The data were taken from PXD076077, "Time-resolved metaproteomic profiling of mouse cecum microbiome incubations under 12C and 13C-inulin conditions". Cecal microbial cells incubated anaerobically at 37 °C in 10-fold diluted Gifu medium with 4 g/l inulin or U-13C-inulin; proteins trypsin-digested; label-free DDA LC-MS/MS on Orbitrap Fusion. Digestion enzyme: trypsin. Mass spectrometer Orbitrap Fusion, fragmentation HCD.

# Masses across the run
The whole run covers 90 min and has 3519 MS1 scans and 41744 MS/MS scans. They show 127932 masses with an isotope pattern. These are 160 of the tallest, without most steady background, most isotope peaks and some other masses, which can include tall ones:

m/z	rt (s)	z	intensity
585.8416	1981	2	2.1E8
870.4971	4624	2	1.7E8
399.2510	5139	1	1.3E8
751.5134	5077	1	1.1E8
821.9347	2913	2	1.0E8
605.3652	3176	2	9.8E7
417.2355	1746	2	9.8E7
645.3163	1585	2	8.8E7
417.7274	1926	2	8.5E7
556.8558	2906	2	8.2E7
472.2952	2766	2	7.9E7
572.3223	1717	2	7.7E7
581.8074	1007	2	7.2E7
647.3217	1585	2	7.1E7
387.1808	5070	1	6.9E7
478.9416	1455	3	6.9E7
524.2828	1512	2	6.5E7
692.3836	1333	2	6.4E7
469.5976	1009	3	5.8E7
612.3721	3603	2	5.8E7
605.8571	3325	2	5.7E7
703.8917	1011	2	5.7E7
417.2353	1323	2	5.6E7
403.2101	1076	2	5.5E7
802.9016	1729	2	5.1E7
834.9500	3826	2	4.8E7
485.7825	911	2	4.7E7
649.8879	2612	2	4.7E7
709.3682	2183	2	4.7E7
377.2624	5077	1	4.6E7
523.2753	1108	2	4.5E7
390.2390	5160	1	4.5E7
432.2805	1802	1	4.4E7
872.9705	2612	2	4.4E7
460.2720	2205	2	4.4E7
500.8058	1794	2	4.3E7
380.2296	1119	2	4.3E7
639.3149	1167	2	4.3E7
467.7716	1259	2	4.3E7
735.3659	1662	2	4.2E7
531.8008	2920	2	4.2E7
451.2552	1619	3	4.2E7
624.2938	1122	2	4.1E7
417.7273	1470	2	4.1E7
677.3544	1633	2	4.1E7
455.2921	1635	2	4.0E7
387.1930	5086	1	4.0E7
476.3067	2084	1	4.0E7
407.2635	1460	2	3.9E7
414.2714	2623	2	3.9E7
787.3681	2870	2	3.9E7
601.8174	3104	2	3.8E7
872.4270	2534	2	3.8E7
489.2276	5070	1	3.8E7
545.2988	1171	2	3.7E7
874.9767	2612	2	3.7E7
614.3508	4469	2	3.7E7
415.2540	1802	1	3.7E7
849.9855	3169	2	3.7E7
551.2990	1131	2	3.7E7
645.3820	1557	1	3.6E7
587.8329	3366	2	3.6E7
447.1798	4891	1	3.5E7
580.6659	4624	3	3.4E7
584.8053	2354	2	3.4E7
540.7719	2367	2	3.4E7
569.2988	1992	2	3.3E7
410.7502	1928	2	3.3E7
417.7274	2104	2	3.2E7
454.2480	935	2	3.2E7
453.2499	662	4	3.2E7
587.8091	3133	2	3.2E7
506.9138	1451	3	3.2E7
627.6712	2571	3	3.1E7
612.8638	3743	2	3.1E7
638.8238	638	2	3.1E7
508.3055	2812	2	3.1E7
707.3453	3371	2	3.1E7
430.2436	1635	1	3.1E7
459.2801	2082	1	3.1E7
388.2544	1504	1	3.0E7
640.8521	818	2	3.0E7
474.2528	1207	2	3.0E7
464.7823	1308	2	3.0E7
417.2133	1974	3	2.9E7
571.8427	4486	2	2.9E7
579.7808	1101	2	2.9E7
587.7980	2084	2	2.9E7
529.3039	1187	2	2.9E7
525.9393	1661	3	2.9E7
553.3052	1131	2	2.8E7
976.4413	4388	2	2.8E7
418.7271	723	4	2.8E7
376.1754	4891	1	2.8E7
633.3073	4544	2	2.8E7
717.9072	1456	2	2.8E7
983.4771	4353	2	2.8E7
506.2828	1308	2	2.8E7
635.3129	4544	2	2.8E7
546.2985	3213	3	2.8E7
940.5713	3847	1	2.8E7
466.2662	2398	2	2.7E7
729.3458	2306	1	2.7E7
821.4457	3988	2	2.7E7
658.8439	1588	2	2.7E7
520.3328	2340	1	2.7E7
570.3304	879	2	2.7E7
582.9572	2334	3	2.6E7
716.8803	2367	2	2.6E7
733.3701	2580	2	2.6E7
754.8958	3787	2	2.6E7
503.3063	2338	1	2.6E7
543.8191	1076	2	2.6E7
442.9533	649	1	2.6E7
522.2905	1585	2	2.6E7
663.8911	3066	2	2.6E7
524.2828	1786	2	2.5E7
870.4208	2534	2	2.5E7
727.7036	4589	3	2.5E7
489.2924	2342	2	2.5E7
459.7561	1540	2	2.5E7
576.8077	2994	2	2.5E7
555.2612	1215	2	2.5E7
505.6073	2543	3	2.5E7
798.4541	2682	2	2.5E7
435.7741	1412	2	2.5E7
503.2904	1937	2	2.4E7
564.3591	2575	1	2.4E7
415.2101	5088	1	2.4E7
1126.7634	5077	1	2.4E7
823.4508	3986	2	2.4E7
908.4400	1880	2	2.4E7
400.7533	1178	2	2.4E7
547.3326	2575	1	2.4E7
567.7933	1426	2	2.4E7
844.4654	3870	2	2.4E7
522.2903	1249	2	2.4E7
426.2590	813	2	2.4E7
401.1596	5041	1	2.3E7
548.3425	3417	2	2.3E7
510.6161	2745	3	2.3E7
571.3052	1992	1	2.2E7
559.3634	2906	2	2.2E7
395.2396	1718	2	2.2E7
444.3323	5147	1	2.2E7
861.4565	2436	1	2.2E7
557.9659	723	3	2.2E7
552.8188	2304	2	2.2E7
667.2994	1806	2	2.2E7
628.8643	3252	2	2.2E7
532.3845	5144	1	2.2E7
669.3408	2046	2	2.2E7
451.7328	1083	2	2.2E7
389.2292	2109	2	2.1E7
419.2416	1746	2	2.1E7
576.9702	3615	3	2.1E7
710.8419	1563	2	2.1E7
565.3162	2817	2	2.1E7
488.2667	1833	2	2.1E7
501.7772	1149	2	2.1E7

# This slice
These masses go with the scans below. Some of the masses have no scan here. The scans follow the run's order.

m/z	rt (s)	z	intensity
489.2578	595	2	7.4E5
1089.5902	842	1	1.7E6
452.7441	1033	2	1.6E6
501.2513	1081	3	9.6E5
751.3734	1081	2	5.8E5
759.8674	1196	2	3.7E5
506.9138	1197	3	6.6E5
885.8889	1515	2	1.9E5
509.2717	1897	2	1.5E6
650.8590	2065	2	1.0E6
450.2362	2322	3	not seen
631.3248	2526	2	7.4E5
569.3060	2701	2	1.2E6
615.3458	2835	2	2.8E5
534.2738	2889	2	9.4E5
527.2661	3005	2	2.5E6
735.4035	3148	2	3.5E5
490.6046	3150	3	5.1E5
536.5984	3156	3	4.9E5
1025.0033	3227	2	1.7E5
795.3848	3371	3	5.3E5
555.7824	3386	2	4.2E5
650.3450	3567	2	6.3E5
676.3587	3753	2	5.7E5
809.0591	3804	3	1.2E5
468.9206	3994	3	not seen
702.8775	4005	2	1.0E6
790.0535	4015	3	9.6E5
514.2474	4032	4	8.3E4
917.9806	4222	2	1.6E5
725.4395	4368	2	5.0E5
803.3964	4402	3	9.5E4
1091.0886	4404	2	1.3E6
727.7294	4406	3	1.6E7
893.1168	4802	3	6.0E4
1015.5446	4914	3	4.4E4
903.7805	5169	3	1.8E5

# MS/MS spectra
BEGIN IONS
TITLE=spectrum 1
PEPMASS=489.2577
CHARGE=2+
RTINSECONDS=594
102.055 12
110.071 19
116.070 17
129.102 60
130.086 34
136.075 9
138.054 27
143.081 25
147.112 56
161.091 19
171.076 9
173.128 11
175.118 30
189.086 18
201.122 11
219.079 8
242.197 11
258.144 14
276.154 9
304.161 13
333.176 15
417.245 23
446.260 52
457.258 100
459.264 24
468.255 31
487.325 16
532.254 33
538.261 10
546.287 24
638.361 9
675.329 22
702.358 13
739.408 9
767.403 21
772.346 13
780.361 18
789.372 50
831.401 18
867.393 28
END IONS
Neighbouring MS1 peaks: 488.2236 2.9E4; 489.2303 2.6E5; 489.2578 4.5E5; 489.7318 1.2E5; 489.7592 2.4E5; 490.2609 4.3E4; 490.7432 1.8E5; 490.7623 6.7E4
Assignments:
147.11: y1
276.15: y2
333.18: y3
446.26: y4
532.25: b4
702.36: b6
831.40: b7
129.10: y1-H2O
130.09: y1-NH3
258.14: y2-H2O
468.26: b4-CH4SO
638.36: b6-CH4SO
767.40: b7-CH4SO
242.20: a2
457.26: p-CH4SO++
102.06: imm(E)
Suggested sequence: RIM[Oxidation]DLGEK (99%)

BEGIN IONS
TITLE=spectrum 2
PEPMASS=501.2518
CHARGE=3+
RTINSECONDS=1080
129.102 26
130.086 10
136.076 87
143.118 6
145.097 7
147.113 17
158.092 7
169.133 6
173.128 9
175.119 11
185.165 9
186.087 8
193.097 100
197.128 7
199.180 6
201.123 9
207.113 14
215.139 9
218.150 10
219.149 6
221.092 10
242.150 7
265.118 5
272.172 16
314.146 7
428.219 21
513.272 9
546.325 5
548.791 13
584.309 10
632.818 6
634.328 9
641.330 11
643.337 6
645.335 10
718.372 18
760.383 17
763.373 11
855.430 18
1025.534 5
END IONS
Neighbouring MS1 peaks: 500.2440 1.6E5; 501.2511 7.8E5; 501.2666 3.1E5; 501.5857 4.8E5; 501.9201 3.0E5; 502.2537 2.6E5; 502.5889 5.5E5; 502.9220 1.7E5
Assignments:
147.11: y1
218.15: y2
546.33: y5
718.37: y7
855.43: y8
428.22: y8++
1025.53: y10
513.27: y10++
548.79: y11++
584.31: y12++
641.33: y13++
221.09: b2
129.10: y1-H2O
130.09: y1-NH3
201.12: y2-NH3
643.34: y6-H2O
632.82: y13-NH3++
193.10: a2
158.09: internal NA-CO
186.09: internal NA
242.15: internal AGI
314.15: internal NAAG
136.08: imm(Y)
Suggested sequence: GYNAAGIHGDLSQAK (99%)

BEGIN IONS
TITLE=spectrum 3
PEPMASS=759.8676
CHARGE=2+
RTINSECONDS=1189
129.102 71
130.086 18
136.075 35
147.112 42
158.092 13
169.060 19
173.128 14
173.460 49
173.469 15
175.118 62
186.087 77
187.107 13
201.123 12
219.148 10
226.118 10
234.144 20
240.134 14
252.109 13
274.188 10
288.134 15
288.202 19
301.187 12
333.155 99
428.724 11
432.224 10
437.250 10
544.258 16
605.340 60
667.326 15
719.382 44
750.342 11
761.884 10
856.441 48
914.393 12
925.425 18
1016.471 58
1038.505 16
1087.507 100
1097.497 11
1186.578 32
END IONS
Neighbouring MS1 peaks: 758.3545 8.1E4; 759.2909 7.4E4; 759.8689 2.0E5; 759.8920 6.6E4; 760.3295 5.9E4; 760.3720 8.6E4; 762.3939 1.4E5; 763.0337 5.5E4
Assignments:
175.12: y1
274.19: y2
437.25: y3
605.34: y5
719.38: y6
856.44: y7
428.72: y7++
1016.47: y8
1087.51: y9
544.26: y9++
1186.58: y10
667.33: y11++
186.09: b2
333.16: b3
432.22: b4
914.39: b8
169.06: b2-NH3
158.09: a2
252.11: internal HN
136.08: imm(Y)
Suggested sequence: ANFVAC[Carbamidomethyl]HNPAYVR (99%)

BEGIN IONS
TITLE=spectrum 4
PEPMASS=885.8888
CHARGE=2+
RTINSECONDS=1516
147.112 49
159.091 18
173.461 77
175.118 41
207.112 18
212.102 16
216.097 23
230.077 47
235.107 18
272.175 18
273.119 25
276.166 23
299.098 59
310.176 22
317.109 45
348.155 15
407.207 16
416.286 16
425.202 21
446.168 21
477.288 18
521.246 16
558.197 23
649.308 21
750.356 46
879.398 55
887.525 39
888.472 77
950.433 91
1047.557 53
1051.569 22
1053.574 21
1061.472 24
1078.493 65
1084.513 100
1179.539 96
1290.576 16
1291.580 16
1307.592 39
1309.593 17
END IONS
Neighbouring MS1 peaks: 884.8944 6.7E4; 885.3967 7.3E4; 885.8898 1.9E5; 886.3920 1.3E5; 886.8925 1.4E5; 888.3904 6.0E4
Assignments: no ion series assigned
Suggested sequence: none found

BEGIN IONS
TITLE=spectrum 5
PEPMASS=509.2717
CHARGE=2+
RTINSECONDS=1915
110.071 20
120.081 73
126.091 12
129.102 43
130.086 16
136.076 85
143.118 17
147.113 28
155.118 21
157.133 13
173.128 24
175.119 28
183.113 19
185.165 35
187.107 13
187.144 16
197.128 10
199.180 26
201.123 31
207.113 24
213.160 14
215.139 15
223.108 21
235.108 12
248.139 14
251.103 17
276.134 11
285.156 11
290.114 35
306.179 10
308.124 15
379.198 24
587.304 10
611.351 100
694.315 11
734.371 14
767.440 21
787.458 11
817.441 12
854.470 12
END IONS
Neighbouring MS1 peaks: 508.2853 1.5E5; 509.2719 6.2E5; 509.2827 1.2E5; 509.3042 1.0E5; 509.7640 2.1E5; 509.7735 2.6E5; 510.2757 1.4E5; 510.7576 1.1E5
Assignments:
175.12: y1
611.35: y5
306.18: y5++
767.44: y7
854.47: y8
251.10: b2
308.12: b3
290.11: b3-H2O
223.11: a2
136.08: imm(Y)
Suggested sequence: YSGVPELPR (99%)

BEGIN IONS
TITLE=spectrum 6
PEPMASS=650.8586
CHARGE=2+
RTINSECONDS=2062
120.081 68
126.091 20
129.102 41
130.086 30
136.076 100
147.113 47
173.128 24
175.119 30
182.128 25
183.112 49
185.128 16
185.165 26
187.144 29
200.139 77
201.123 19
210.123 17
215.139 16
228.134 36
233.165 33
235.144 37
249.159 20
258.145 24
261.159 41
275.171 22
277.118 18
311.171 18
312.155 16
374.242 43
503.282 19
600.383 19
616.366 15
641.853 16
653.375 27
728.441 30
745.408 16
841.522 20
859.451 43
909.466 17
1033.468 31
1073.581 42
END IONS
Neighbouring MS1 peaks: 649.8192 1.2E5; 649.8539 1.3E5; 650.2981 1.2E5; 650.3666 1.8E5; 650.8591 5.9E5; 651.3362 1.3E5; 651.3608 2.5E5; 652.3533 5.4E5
Assignments:
147.11: y1
275.17: y2
374.24: y3
503.28: y4
616.37: y5
745.41: y6
859.45: y7
1073.58: y9
228.13: b2
129.10: y1-H2O
130.09: y1-NH3
258.15: y2-NH3
210.12: b2-H2O
311.17: b3-H2O
312.16: b3-NH3
909.47: b8-H2O
200.14: a2
641.85: p-H2O++
173.13: internal VT-CO
183.11: internal VT-H2O
187.14: internal TI-CO
201.12: internal VT
215.14: internal TI
Suggested sequence: QVTINELEVQK (99%)

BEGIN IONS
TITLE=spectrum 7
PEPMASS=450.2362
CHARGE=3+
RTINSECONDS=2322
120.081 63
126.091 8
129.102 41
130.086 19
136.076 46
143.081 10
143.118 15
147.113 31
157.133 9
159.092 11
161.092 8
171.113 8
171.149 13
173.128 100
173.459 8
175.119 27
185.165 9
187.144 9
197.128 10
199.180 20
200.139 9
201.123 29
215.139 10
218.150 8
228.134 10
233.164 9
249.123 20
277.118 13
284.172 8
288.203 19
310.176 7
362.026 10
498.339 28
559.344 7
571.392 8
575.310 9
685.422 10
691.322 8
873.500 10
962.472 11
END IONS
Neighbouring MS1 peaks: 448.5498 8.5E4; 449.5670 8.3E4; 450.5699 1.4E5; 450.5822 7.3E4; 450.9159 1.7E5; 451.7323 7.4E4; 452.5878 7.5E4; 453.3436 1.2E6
Assignments: no ion series assigned
Suggested sequence: unassigned

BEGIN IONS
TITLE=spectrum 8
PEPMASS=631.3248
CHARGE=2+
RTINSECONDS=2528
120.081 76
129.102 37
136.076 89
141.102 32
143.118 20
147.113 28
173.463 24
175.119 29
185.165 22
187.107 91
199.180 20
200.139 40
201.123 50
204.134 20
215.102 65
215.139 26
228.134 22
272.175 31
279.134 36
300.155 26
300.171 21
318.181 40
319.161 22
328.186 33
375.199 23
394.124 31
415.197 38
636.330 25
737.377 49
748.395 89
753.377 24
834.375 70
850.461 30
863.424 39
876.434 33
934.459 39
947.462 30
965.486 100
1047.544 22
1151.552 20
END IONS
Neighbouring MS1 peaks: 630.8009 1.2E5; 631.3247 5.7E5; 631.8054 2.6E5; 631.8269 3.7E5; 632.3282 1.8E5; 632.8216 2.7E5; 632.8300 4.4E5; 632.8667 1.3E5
Assignments:
147.11: y1
375.20: y3
748.40: y6
863.42: y7
934.46: y8
1047.54: y9
215.10: b2
328.19: b3
129.10: y1-H2O
187.11: a2
300.16: internal LAD
136.08: imm(Y)
Suggested sequence: DVLADPIYNNK (50%); alternatively DVLADPLYNNK (50%)
Mass alone cannot separate the I and L versions.

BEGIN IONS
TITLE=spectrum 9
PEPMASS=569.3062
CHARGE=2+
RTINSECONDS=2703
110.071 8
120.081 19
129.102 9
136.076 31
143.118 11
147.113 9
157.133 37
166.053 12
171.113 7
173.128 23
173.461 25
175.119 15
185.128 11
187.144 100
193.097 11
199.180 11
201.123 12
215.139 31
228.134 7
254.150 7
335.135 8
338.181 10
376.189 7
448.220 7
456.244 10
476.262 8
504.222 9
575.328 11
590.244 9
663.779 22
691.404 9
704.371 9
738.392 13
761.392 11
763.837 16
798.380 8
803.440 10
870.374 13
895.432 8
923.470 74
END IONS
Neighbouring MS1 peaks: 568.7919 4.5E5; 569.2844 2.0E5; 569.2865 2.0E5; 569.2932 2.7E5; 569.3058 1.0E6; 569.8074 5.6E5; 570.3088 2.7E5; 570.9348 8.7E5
Assignments:
175.12: y1
575.33: y4
738.39: y5
923.47: y7
215.14: b2
254.15: b3-H2O
187.14: a2
143.12: internal IG-CO
171.11: internal IG
136.08: imm(Y)
Suggested sequence: TIGQYTWLR (99%)

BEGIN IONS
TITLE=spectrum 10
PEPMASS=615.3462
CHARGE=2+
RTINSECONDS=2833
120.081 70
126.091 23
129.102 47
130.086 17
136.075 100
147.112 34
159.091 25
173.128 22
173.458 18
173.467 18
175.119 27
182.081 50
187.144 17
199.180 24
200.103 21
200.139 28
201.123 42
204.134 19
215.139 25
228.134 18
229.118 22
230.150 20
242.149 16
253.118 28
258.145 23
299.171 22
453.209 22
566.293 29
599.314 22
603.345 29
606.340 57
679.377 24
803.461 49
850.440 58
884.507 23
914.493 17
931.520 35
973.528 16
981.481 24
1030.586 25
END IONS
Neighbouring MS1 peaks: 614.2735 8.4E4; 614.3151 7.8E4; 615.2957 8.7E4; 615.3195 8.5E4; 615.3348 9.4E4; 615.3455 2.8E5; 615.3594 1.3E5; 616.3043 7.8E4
Assignments:
175.12: y1
603.35: y5
803.46: y7
931.52: y8
1030.59: y9
200.10: b2
299.17: b3
914.49: y8-NH3
606.34: p-H2O++
Suggested sequence: QAVQSISDLIR (99%)

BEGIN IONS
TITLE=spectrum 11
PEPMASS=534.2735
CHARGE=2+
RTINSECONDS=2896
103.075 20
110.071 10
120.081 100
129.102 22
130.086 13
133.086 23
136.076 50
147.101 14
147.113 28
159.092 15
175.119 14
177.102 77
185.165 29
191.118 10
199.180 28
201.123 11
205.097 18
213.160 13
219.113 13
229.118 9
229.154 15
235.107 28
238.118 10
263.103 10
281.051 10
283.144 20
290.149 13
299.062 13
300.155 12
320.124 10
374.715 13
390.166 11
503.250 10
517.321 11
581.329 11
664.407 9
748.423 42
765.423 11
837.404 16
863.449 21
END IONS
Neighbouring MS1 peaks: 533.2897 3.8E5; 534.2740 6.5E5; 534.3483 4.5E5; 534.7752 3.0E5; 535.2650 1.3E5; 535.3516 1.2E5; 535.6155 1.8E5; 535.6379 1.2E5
Assignments: no ion series assigned
Suggested sequence: unknown

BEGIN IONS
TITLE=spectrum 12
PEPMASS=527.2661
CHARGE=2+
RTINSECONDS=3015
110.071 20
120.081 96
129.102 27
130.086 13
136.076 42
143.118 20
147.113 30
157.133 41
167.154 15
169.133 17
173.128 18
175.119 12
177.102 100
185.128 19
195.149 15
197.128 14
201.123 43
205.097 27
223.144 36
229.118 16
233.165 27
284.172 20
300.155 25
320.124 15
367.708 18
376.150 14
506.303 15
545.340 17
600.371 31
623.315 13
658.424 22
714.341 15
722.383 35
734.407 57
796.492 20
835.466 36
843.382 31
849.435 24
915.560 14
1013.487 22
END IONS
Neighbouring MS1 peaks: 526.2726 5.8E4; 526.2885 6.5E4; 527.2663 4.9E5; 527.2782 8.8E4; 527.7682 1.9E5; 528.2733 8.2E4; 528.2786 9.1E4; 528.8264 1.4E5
Assignments:
147.11: y1
734.41: y6
367.71: y6++
849.44: y7
205.10: b2
320.12: b3
129.10: y1-H2O
130.09: y1-NH3
177.10: a2
376.15: internal DPY
120.08: imm(F)
136.08: imm(Y)
Suggested sequence: GFDPYDIVK (90%)

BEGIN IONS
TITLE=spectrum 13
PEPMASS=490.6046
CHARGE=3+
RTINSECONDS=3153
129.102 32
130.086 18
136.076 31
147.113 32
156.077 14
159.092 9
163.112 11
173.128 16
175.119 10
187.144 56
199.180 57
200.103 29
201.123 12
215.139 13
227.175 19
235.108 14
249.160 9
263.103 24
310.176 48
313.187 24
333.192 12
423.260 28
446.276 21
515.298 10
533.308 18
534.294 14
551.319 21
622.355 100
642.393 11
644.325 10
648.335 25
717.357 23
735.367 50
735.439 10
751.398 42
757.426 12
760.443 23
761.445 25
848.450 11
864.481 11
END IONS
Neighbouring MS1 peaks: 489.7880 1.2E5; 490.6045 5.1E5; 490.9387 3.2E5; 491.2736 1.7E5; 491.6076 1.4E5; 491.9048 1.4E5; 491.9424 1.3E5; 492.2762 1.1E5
Assignments:
147.11: y1
310.18: y2
423.26: y3
551.32: y4
622.36: y5
735.44: y6
333.19: b3
446.28: b4
533.31: b5
648.34: b6
735.37: b7
848.45: b8
129.10: y1-H2O
130.09: y1-NH3
534.29: y4-NH3
515.30: b5-H2O
717.36: b7-H2O
173.13: internal LS-CO
200.10: internal AQ
201.12: internal LS
313.19: internal IAQ
136.08: imm(Y)
Suggested sequence: KGFLSDSIAQIYK (99%)

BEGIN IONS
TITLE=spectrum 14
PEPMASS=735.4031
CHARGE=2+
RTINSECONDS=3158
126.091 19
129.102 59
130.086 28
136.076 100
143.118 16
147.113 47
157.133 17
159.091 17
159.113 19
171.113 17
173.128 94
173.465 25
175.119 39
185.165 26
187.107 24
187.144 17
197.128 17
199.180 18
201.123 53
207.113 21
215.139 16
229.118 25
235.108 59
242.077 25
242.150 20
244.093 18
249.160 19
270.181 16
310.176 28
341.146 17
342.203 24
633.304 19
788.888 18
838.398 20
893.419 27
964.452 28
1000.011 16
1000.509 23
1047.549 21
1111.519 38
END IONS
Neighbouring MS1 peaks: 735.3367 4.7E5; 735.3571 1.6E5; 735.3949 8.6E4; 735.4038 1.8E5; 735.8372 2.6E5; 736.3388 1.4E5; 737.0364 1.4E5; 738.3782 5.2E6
Assignments:
147.11: y1
310.18: y2
1047.55: b10
129.10: y1-H2O
130.09: y1-NH3
136.08: imm(Y)
Suggested sequence: KGFLSDSIAQIYK (90%)

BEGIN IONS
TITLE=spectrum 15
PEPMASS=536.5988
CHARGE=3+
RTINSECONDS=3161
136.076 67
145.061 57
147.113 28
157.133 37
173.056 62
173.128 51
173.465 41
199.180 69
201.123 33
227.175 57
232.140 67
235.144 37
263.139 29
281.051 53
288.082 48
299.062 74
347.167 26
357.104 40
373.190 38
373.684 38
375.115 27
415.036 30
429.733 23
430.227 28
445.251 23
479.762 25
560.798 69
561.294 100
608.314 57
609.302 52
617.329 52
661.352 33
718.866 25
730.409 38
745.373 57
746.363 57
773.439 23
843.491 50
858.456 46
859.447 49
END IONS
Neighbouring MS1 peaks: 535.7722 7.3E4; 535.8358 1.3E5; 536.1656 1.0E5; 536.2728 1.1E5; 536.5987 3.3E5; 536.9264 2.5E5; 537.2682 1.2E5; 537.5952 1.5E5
Assignments: no ion series assigned
Suggested sequence: no confident match

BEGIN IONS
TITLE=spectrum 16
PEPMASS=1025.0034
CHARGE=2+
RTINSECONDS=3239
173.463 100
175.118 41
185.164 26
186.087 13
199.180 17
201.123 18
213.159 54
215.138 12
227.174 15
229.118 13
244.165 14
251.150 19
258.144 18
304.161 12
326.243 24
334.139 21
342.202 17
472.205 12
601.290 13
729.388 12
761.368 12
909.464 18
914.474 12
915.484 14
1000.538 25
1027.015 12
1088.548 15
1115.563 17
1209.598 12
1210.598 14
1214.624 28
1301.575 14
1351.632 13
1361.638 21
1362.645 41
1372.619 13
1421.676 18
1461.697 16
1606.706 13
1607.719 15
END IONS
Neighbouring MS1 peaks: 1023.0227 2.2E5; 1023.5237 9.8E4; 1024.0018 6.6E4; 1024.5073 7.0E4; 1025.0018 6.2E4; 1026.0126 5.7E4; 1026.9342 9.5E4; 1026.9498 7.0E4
Assignments:
175.12: y1
304.16: y2
601.29: y5
729.39: y6
1088.55: y9
1421.68: y12
244.17: a3
Suggested sequence: LGTGEAVAFDMIDKAPEER (80%)

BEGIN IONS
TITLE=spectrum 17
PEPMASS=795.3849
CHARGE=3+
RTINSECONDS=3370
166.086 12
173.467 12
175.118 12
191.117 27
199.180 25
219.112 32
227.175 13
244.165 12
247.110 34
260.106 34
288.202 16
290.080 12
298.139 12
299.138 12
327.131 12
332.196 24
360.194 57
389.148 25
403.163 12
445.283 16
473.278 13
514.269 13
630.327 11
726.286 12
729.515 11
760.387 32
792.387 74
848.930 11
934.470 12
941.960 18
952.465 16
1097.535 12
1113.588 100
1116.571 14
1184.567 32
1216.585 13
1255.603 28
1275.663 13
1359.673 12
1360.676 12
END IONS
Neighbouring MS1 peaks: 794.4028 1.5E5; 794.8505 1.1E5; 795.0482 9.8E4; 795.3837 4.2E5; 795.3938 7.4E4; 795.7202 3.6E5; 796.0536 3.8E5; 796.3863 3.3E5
Assignments:
175.12: y1
792.39: y14++
848.93: y15++
941.96: y17++
260.11: b2
389.15: b3
760.39: y14-CH4SO++
403.16: internal C[Carbamidomethyl]EL
Suggested sequence: VC[Carbamidomethyl]ELADIPPVLHM[Oxidation]GSC[Carbamidomethyl]VDISR (90%)

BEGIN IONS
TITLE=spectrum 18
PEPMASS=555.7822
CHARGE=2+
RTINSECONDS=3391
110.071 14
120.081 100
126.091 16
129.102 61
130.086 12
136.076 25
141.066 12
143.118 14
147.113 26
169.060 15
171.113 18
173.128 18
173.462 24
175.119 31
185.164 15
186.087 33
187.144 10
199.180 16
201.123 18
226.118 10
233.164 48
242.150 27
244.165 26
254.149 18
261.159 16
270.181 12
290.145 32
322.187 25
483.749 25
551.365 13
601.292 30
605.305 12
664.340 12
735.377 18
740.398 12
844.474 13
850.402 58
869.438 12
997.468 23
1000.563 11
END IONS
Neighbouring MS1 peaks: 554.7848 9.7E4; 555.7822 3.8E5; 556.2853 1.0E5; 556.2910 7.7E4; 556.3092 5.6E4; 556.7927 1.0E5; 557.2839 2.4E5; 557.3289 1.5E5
Assignments:
175.12: y1
322.19: y2
664.34: y5
735.38: y6
850.40: y7
997.47: y8
261.16: b2
233.16: a2
120.08: imm(F)
Suggested sequence: IFDALNDFR (99%)

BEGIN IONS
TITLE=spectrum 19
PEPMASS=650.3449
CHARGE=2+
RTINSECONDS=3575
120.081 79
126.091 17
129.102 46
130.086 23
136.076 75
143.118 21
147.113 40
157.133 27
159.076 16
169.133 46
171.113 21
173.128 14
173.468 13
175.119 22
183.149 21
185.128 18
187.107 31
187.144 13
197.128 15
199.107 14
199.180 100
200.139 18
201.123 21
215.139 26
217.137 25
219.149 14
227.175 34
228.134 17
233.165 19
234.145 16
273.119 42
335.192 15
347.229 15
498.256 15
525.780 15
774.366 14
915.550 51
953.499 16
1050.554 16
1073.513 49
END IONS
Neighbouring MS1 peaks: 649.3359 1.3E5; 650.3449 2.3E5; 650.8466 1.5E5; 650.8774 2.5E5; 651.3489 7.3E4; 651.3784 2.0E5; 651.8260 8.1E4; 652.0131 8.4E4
Assignments:
147.11: y1
234.15: y2
335.19: y3
498.26: y4
774.37: y6
1073.51: y9
227.18: b2
129.10: y1-H2O
130.09: y1-NH3
199.18: a2
157.13: internal IA-CO
185.13: internal IA
120.08: imm(F)
136.08: imm(Y)
Suggested sequence: IIADIFEYTSK (99%)

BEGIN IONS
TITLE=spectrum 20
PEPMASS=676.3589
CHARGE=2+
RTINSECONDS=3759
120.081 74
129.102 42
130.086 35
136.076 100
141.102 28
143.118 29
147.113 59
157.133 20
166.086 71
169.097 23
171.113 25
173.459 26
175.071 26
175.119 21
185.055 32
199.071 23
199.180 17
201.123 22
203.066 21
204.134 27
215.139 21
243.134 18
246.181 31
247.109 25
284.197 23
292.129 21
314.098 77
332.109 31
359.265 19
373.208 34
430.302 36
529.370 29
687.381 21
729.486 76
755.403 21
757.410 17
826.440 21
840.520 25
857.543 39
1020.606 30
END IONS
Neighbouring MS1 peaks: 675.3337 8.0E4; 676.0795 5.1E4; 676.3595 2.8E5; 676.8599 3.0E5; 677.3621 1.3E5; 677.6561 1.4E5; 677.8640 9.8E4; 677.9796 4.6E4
Assignments:
147.11: y1
246.18: y2
359.27: y3
430.30: y4
529.37: y5
729.49: y7
857.54: y8
1020.61: y9
203.07: b2
332.11: b3
129.10: y1-H2O
130.09: y1-NH3
840.52: y8-NH3
185.06: b2-H2O
314.10: b3-H2O
175.07: a2
143.12: internal VA-CO
171.11: internal VA
201.12: internal SI
284.20: internal IVA
292.13: internal YQ
136.08: imm(Y)
Suggested sequence: DSEYQSIVALVK (99%)

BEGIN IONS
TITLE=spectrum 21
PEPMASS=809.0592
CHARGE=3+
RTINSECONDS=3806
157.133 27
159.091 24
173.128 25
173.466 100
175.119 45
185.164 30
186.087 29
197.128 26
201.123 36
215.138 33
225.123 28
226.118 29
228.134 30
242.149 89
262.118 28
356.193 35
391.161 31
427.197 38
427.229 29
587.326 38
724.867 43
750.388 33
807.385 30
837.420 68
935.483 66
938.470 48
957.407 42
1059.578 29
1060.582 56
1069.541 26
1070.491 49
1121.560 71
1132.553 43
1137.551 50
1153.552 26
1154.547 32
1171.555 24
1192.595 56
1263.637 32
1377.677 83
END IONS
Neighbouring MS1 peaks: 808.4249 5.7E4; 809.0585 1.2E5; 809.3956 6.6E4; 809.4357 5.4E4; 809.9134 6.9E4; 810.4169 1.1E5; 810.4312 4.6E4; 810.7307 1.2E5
Assignments:
175.12: y1
587.33: y5
750.39: y6
837.42: y7
938.47: y8
1153.55: y10
1154.55: y10 13C
Suggested sequence: AGYDTTVM[Oxidation]TVITNTTSYANVQR at M+3 (90%)

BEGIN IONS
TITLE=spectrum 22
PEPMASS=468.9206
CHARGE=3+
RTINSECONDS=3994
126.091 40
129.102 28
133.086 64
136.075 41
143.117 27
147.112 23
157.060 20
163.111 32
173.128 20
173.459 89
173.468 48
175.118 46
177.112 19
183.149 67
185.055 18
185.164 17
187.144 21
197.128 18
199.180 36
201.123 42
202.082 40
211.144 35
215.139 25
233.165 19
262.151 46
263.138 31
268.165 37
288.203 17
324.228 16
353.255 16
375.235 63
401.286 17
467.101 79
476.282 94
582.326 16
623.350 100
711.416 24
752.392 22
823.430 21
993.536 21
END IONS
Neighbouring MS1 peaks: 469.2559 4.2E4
Assignments:
175.12: y1
262.15: y2
375.24: y3
476.28: y4
623.35: y5
752.39: y6
823.43: y7
993.54: y9
202.08: b2
582.33: b6
185.06: b2-NH3
268.17: internal PLG
Suggested sequence: SNPLGLAEFTLSR (99%)

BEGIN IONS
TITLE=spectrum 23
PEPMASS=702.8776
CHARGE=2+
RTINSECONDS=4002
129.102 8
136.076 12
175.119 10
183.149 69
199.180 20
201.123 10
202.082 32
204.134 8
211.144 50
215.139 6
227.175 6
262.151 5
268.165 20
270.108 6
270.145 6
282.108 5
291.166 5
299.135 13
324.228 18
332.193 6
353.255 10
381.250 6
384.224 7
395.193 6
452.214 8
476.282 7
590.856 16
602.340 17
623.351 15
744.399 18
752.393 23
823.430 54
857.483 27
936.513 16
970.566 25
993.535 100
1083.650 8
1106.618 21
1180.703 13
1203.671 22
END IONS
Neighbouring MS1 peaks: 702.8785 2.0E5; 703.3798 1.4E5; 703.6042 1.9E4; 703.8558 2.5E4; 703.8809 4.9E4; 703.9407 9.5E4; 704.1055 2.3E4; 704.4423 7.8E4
Same neutral mass as scan 22, in a different charge state and at about the same time. The peaks in common include scan 22's b2, y1, y2, y4, y5, y6, y7 and y9.
Assignments:
175.12: y1
262.15: y2
476.28: y4
623.35: y5
752.39: y6
823.43: y7
936.51: y8
993.54: y9
1106.62: y10
1203.67: y11
602.34: y11++
202.08: b2
299.14: b3
282.11: b3-NH3
395.19: b4-NH3
452.21: b5-NH3
183.15: internal PL-CO
201.12: internal LS
211.14: internal PL
215.14: internal TL
268.17: internal PLG
381.25: internal PLGL
Suggested sequence: SNPLGLAEFTLSR (99%)

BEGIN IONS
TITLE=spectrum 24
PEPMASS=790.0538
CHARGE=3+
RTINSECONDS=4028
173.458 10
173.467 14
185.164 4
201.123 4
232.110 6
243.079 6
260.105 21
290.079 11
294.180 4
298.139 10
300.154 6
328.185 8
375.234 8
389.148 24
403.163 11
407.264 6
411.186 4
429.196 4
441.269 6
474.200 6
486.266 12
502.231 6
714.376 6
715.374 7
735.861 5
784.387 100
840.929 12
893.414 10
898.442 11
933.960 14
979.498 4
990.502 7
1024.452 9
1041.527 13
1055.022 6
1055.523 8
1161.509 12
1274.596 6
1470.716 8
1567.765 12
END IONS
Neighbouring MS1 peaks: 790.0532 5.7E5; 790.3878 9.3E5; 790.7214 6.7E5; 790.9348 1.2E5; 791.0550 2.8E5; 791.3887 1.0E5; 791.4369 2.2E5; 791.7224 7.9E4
Compared with scan 17, the neutral mass is about 15.99 Da lighter. Recurring here: that scan's b2 and b3. Moved by the same mass, divided by the ion's charge: scan 17's y14++ to 784.39, y15++ to 840.93, y17++ to 933.96.
Assignments:
375.23: y3
893.41: y8
1024.45: y9
1161.51: y10
1274.60: y11
1470.72: y13
735.86: y13++
1567.77: y14
784.39: y14++
840.93: y15++
933.96: y17++
990.50: y18++
1055.02: y19++
260.11: b2
389.15: b3
502.23: b4
232.11: a2
201.12: internal IS
290.08: internal C[Carbamidomethyl]E
294.18: internal PPV
300.15: internal LAD
328.19: internal VDI
403.16: internal C[Carbamidomethyl]EL
407.26: internal IPPV
429.20: internal ELAD
474.20: internal C[Carbamidomethyl]ELA
1055.52: y19++ 13C
Suggested sequence: VC[Carbamidomethyl]ELADIPPVLHMGSC[Carbamidomethyl]VDISR (99%)

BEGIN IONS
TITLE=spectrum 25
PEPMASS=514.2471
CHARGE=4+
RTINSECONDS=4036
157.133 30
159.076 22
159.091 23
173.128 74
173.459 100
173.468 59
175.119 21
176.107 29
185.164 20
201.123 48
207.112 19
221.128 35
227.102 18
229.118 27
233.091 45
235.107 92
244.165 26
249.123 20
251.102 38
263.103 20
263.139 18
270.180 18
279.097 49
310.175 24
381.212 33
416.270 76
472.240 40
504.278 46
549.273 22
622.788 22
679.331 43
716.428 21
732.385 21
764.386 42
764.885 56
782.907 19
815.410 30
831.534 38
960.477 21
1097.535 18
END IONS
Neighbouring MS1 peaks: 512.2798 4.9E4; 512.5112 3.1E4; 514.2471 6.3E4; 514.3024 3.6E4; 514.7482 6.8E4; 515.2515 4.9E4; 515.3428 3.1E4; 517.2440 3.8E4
Assignments:
310.18: y2
381.21: y3
960.48: y8
1097.54: y9
549.27: y9++
622.79: y10++
679.33: y11++
764.39: y13++
279.10: b2
732.39: y13-CH4SO++
251.10: a2
764.89: y13++ 13C
Suggested sequence: YDFTGIIM[Oxidation]HAEHLEAYK (99%)

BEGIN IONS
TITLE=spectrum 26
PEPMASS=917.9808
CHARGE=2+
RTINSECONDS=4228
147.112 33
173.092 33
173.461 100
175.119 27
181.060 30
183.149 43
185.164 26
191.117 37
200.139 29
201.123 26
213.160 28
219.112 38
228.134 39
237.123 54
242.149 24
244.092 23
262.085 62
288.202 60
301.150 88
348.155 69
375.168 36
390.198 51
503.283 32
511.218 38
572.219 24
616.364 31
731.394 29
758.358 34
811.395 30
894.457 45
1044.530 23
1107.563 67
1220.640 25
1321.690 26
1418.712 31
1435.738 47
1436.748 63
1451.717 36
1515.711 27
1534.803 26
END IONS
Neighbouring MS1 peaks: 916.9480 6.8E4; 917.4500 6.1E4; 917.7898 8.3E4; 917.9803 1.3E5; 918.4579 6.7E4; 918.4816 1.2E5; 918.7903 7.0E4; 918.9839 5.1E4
Assignments:
147.11: y1
390.20: y4
503.28: y5
616.36: y6
731.39: y7
894.46: y8
1107.56: y10
1220.64: y11
1321.69: y12
1435.74: y13
1534.80: y14
173.09: b2
301.15: b3
1418.71: y13-NH3
242.15: internal LGA
244.09: internal GAD
1436.75: y13 13C
Suggested sequence: TAQVNTLNVYDILGADK (99%)

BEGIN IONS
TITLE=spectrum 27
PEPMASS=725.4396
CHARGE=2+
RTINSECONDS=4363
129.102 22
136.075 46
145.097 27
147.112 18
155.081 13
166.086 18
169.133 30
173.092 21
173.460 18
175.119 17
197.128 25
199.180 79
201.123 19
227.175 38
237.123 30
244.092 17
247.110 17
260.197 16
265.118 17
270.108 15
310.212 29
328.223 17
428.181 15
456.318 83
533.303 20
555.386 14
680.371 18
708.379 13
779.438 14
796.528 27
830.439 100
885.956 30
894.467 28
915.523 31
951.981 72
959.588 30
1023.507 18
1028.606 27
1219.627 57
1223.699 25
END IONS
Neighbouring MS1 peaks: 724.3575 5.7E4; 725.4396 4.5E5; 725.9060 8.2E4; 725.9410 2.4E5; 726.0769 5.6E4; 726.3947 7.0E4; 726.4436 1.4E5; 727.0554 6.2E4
Assignments:
147.11: y1
260.20: y2
456.32: y4
555.39: y5
796.53: y7
959.59: y8
1223.70: y10
227.18: b2
328.22: b3
129.10: y1-H2O
310.21: b3-H2O
199.18: a2
428.18: internal TYY
136.08: imm(Y)
Suggested sequence: LITYYLQVPVLK (99%)

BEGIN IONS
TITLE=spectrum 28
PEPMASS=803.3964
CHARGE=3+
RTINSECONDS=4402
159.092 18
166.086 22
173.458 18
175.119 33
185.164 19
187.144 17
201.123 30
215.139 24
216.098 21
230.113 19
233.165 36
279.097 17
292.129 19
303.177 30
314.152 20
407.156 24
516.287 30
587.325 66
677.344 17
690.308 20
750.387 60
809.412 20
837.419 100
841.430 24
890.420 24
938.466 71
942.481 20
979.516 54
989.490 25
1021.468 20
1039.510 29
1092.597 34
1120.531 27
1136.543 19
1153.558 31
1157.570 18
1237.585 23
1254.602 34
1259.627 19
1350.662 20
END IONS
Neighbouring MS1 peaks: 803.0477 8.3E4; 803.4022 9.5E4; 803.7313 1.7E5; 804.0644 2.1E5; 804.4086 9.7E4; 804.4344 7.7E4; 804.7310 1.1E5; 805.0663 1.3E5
Assignments:
175.12: y1
303.18: y2
516.29: y4
587.33: y5
750.39: y6
837.42: y7
938.47: y8
1039.51: y9
1153.56: y10
1254.60: y11
292.13: b3
407.16: b4
1237.59: y11-NH3
1350.66: y12-NH3
690.31: b7-H2O
1021.47: b10-H2O
187.14: internal IT-CO
201.12: internal TV
215.14: internal IT
216.10: internal TN
279.10: internal YD
Suggested sequence: AGYDTTVMTVITNTTSYANVQR at M+2 (99%)

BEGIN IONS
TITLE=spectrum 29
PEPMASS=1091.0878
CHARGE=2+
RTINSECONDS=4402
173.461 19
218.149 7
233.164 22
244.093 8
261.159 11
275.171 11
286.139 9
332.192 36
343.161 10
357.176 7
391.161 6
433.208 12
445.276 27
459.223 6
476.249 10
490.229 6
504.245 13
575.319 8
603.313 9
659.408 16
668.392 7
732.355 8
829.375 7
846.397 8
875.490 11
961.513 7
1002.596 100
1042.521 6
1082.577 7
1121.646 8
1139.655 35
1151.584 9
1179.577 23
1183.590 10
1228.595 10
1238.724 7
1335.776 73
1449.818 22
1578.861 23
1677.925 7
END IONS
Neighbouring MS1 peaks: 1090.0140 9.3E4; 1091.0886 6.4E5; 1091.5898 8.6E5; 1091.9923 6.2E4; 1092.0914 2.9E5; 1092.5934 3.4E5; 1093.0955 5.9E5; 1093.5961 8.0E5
Assignments:
218.15: y2
275.17: y3
332.19: y4
445.28: y5
659.41: y7
1002.60: y10
1139.66: y11
1238.72: y12
1335.78: y13
668.39: y13++
1449.82: y14
1578.86: y15
1677.93: y16
261.16: b2
433.21: b4
504.25: b5
603.31: b6
732.36: b7
846.40: b8
1042.52: b10
1179.58: b11
1121.65: y11-H2O
829.38: b8-NH3
233.16: a2
476.25: a5
575.32: a6
1151.58: a11
1082.58: p-NH3++
244.09: internal EN
286.14: internal LGD
343.16: internal VEN
357.18: internal LGDA
Suggested sequence: FLGDAVENPVHPFVTILGGAK (99%)

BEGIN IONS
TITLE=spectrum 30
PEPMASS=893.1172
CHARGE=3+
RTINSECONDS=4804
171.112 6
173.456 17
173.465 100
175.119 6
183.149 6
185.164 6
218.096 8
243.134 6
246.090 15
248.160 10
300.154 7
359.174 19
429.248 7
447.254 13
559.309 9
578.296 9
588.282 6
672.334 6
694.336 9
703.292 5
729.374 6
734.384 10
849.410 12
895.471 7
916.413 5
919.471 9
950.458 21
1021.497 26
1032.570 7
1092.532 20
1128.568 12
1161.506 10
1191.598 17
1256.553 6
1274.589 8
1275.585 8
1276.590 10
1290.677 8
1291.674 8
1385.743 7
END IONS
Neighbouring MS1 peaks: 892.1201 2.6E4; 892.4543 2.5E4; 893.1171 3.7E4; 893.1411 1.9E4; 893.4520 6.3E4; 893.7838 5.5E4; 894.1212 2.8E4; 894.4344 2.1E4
Assignments:
248.16: y2
447.25: y4
578.30: y5
734.38: y7
849.41: y8
950.46: y9
1021.50: y10
1092.53: y11
1191.60: y12
1290.68: y13
246.09: b2
359.17: b3
588.28: b6
1161.51: b12
1274.59: b13
429.25: y4-H2O
1385.74: y14-H2O
218.10: a2
171.11: internal VA
1275.59: b13 13C
1276.59: b13 13C2
1291.67: y13 13C
Suggested sequence: NMITGAAQMDGAILVVAATDGVMAQTK (99%)

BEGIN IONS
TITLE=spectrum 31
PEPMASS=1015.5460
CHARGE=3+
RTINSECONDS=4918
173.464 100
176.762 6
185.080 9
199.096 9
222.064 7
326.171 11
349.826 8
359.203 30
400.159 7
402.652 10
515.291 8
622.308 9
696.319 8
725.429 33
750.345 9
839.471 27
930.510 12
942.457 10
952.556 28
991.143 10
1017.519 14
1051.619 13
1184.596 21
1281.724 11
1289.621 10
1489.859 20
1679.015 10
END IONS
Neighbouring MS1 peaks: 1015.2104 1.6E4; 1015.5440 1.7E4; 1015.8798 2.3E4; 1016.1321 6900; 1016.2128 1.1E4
Assignments:
359.20: y3
515.29: y5
725.43: y7
839.47: y8
952.56: y9
1051.62: y10
1489.86: y14
326.17: internal LPN[Deamidated]
Suggested sequence: VLPAEDMPYLPN[Deamidated]GRPLDIVLNPLGVPSR at M+1 (90%)

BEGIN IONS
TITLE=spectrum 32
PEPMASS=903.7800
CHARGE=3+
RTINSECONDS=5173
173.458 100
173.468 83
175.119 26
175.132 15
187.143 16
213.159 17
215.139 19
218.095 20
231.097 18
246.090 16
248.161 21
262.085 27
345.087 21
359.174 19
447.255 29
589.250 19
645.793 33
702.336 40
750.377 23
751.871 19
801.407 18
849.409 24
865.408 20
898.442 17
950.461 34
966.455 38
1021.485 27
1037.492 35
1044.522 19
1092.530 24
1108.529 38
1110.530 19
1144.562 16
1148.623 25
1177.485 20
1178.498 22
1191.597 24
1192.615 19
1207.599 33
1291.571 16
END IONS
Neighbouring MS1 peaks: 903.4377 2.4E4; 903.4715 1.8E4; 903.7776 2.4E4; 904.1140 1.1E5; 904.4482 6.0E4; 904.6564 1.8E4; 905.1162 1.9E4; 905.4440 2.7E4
Compared with scan 30, this peptide measures about 31.99 Da heavier. The peaks in common include that scan's b2, b3, y2 and y4.
Assignments:
248.16: y2
447.26: y4
750.38: y7
865.41: y8
966.46: y9
1037.49: y10
1108.53: y11
1207.60: y12
246.09: b2
359.17: b3
1177.49: b12
801.41: y8-CH4SO
218.10: a2
1178.50: b12 13C
Suggested sequence: NMITGAAQM[Oxidation]DGAILVVAATDGVM[Oxidation]AQTK (85%)

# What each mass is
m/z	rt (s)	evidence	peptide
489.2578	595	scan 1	RIM[Oxidation]DLGEK
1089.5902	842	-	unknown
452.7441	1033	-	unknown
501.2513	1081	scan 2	GYNAAGIHGDLSQAK
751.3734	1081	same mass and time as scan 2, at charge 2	GYNAAGIHGDLSQAK
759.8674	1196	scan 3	ANFVAC[Carbamidomethyl]HNPAYVR
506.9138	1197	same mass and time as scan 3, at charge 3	ANFVAC[Carbamidomethyl]HNPAYVR
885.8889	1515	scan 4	unknown
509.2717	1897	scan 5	YSGVPELPR
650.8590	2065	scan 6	QVTINELEVQK
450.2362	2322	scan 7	unknown
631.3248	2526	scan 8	DVLADPIYNNK (I or L uncertain)
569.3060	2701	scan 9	TIGQYTWLR
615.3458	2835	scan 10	QAVQSISDLIR
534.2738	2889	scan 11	unknown
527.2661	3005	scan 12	GFDPYDIVK
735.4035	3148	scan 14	KGFLSDSIAQIYK
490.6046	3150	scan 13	KGFLSDSIAQIYK
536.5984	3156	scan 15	unknown
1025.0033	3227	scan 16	LGTGEAVAFDMIDKAPEER (uncertain)
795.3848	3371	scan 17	VC[Carbamidomethyl]ELADIPPVLHM[Oxidation]GSC[Carbamidomethyl]VDISR
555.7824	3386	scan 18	IFDALNDFR
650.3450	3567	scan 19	IIADIFEYTSK
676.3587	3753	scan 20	DSEYQSIVALVK
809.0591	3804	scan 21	AGYDTTVM[Oxidation]TVITNTTSYANVQR at M+3
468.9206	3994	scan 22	SNPLGLAEFTLSR
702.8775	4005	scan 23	SNPLGLAEFTLSR
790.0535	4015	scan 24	VC[Carbamidomethyl]ELADIPPVLHMGSC[Carbamidomethyl]VDISR
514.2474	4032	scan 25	YDFTGIIM[Oxidation]HAEHLEAYK
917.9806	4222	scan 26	TAQVNTLNVYDILGADK
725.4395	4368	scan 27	LITYYLQVPVLK
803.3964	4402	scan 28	AGYDTTVMTVITNTTSYANVQR at M+2
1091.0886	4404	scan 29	FLGDAVENPVHPFVTILGGAK
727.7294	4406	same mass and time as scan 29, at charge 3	FLGDAVENPVHPFVTILGGAK
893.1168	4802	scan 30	NMITGAAQMDGAILVVAATDGVMAQTK
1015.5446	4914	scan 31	VLPAEDMPYLPN[Deamidated]GRPLDIVLNPLGVPSR at M+1
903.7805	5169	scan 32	NMITGAAQM[Oxidation]DGAILVVAATDGVM[Oxidation]AQTK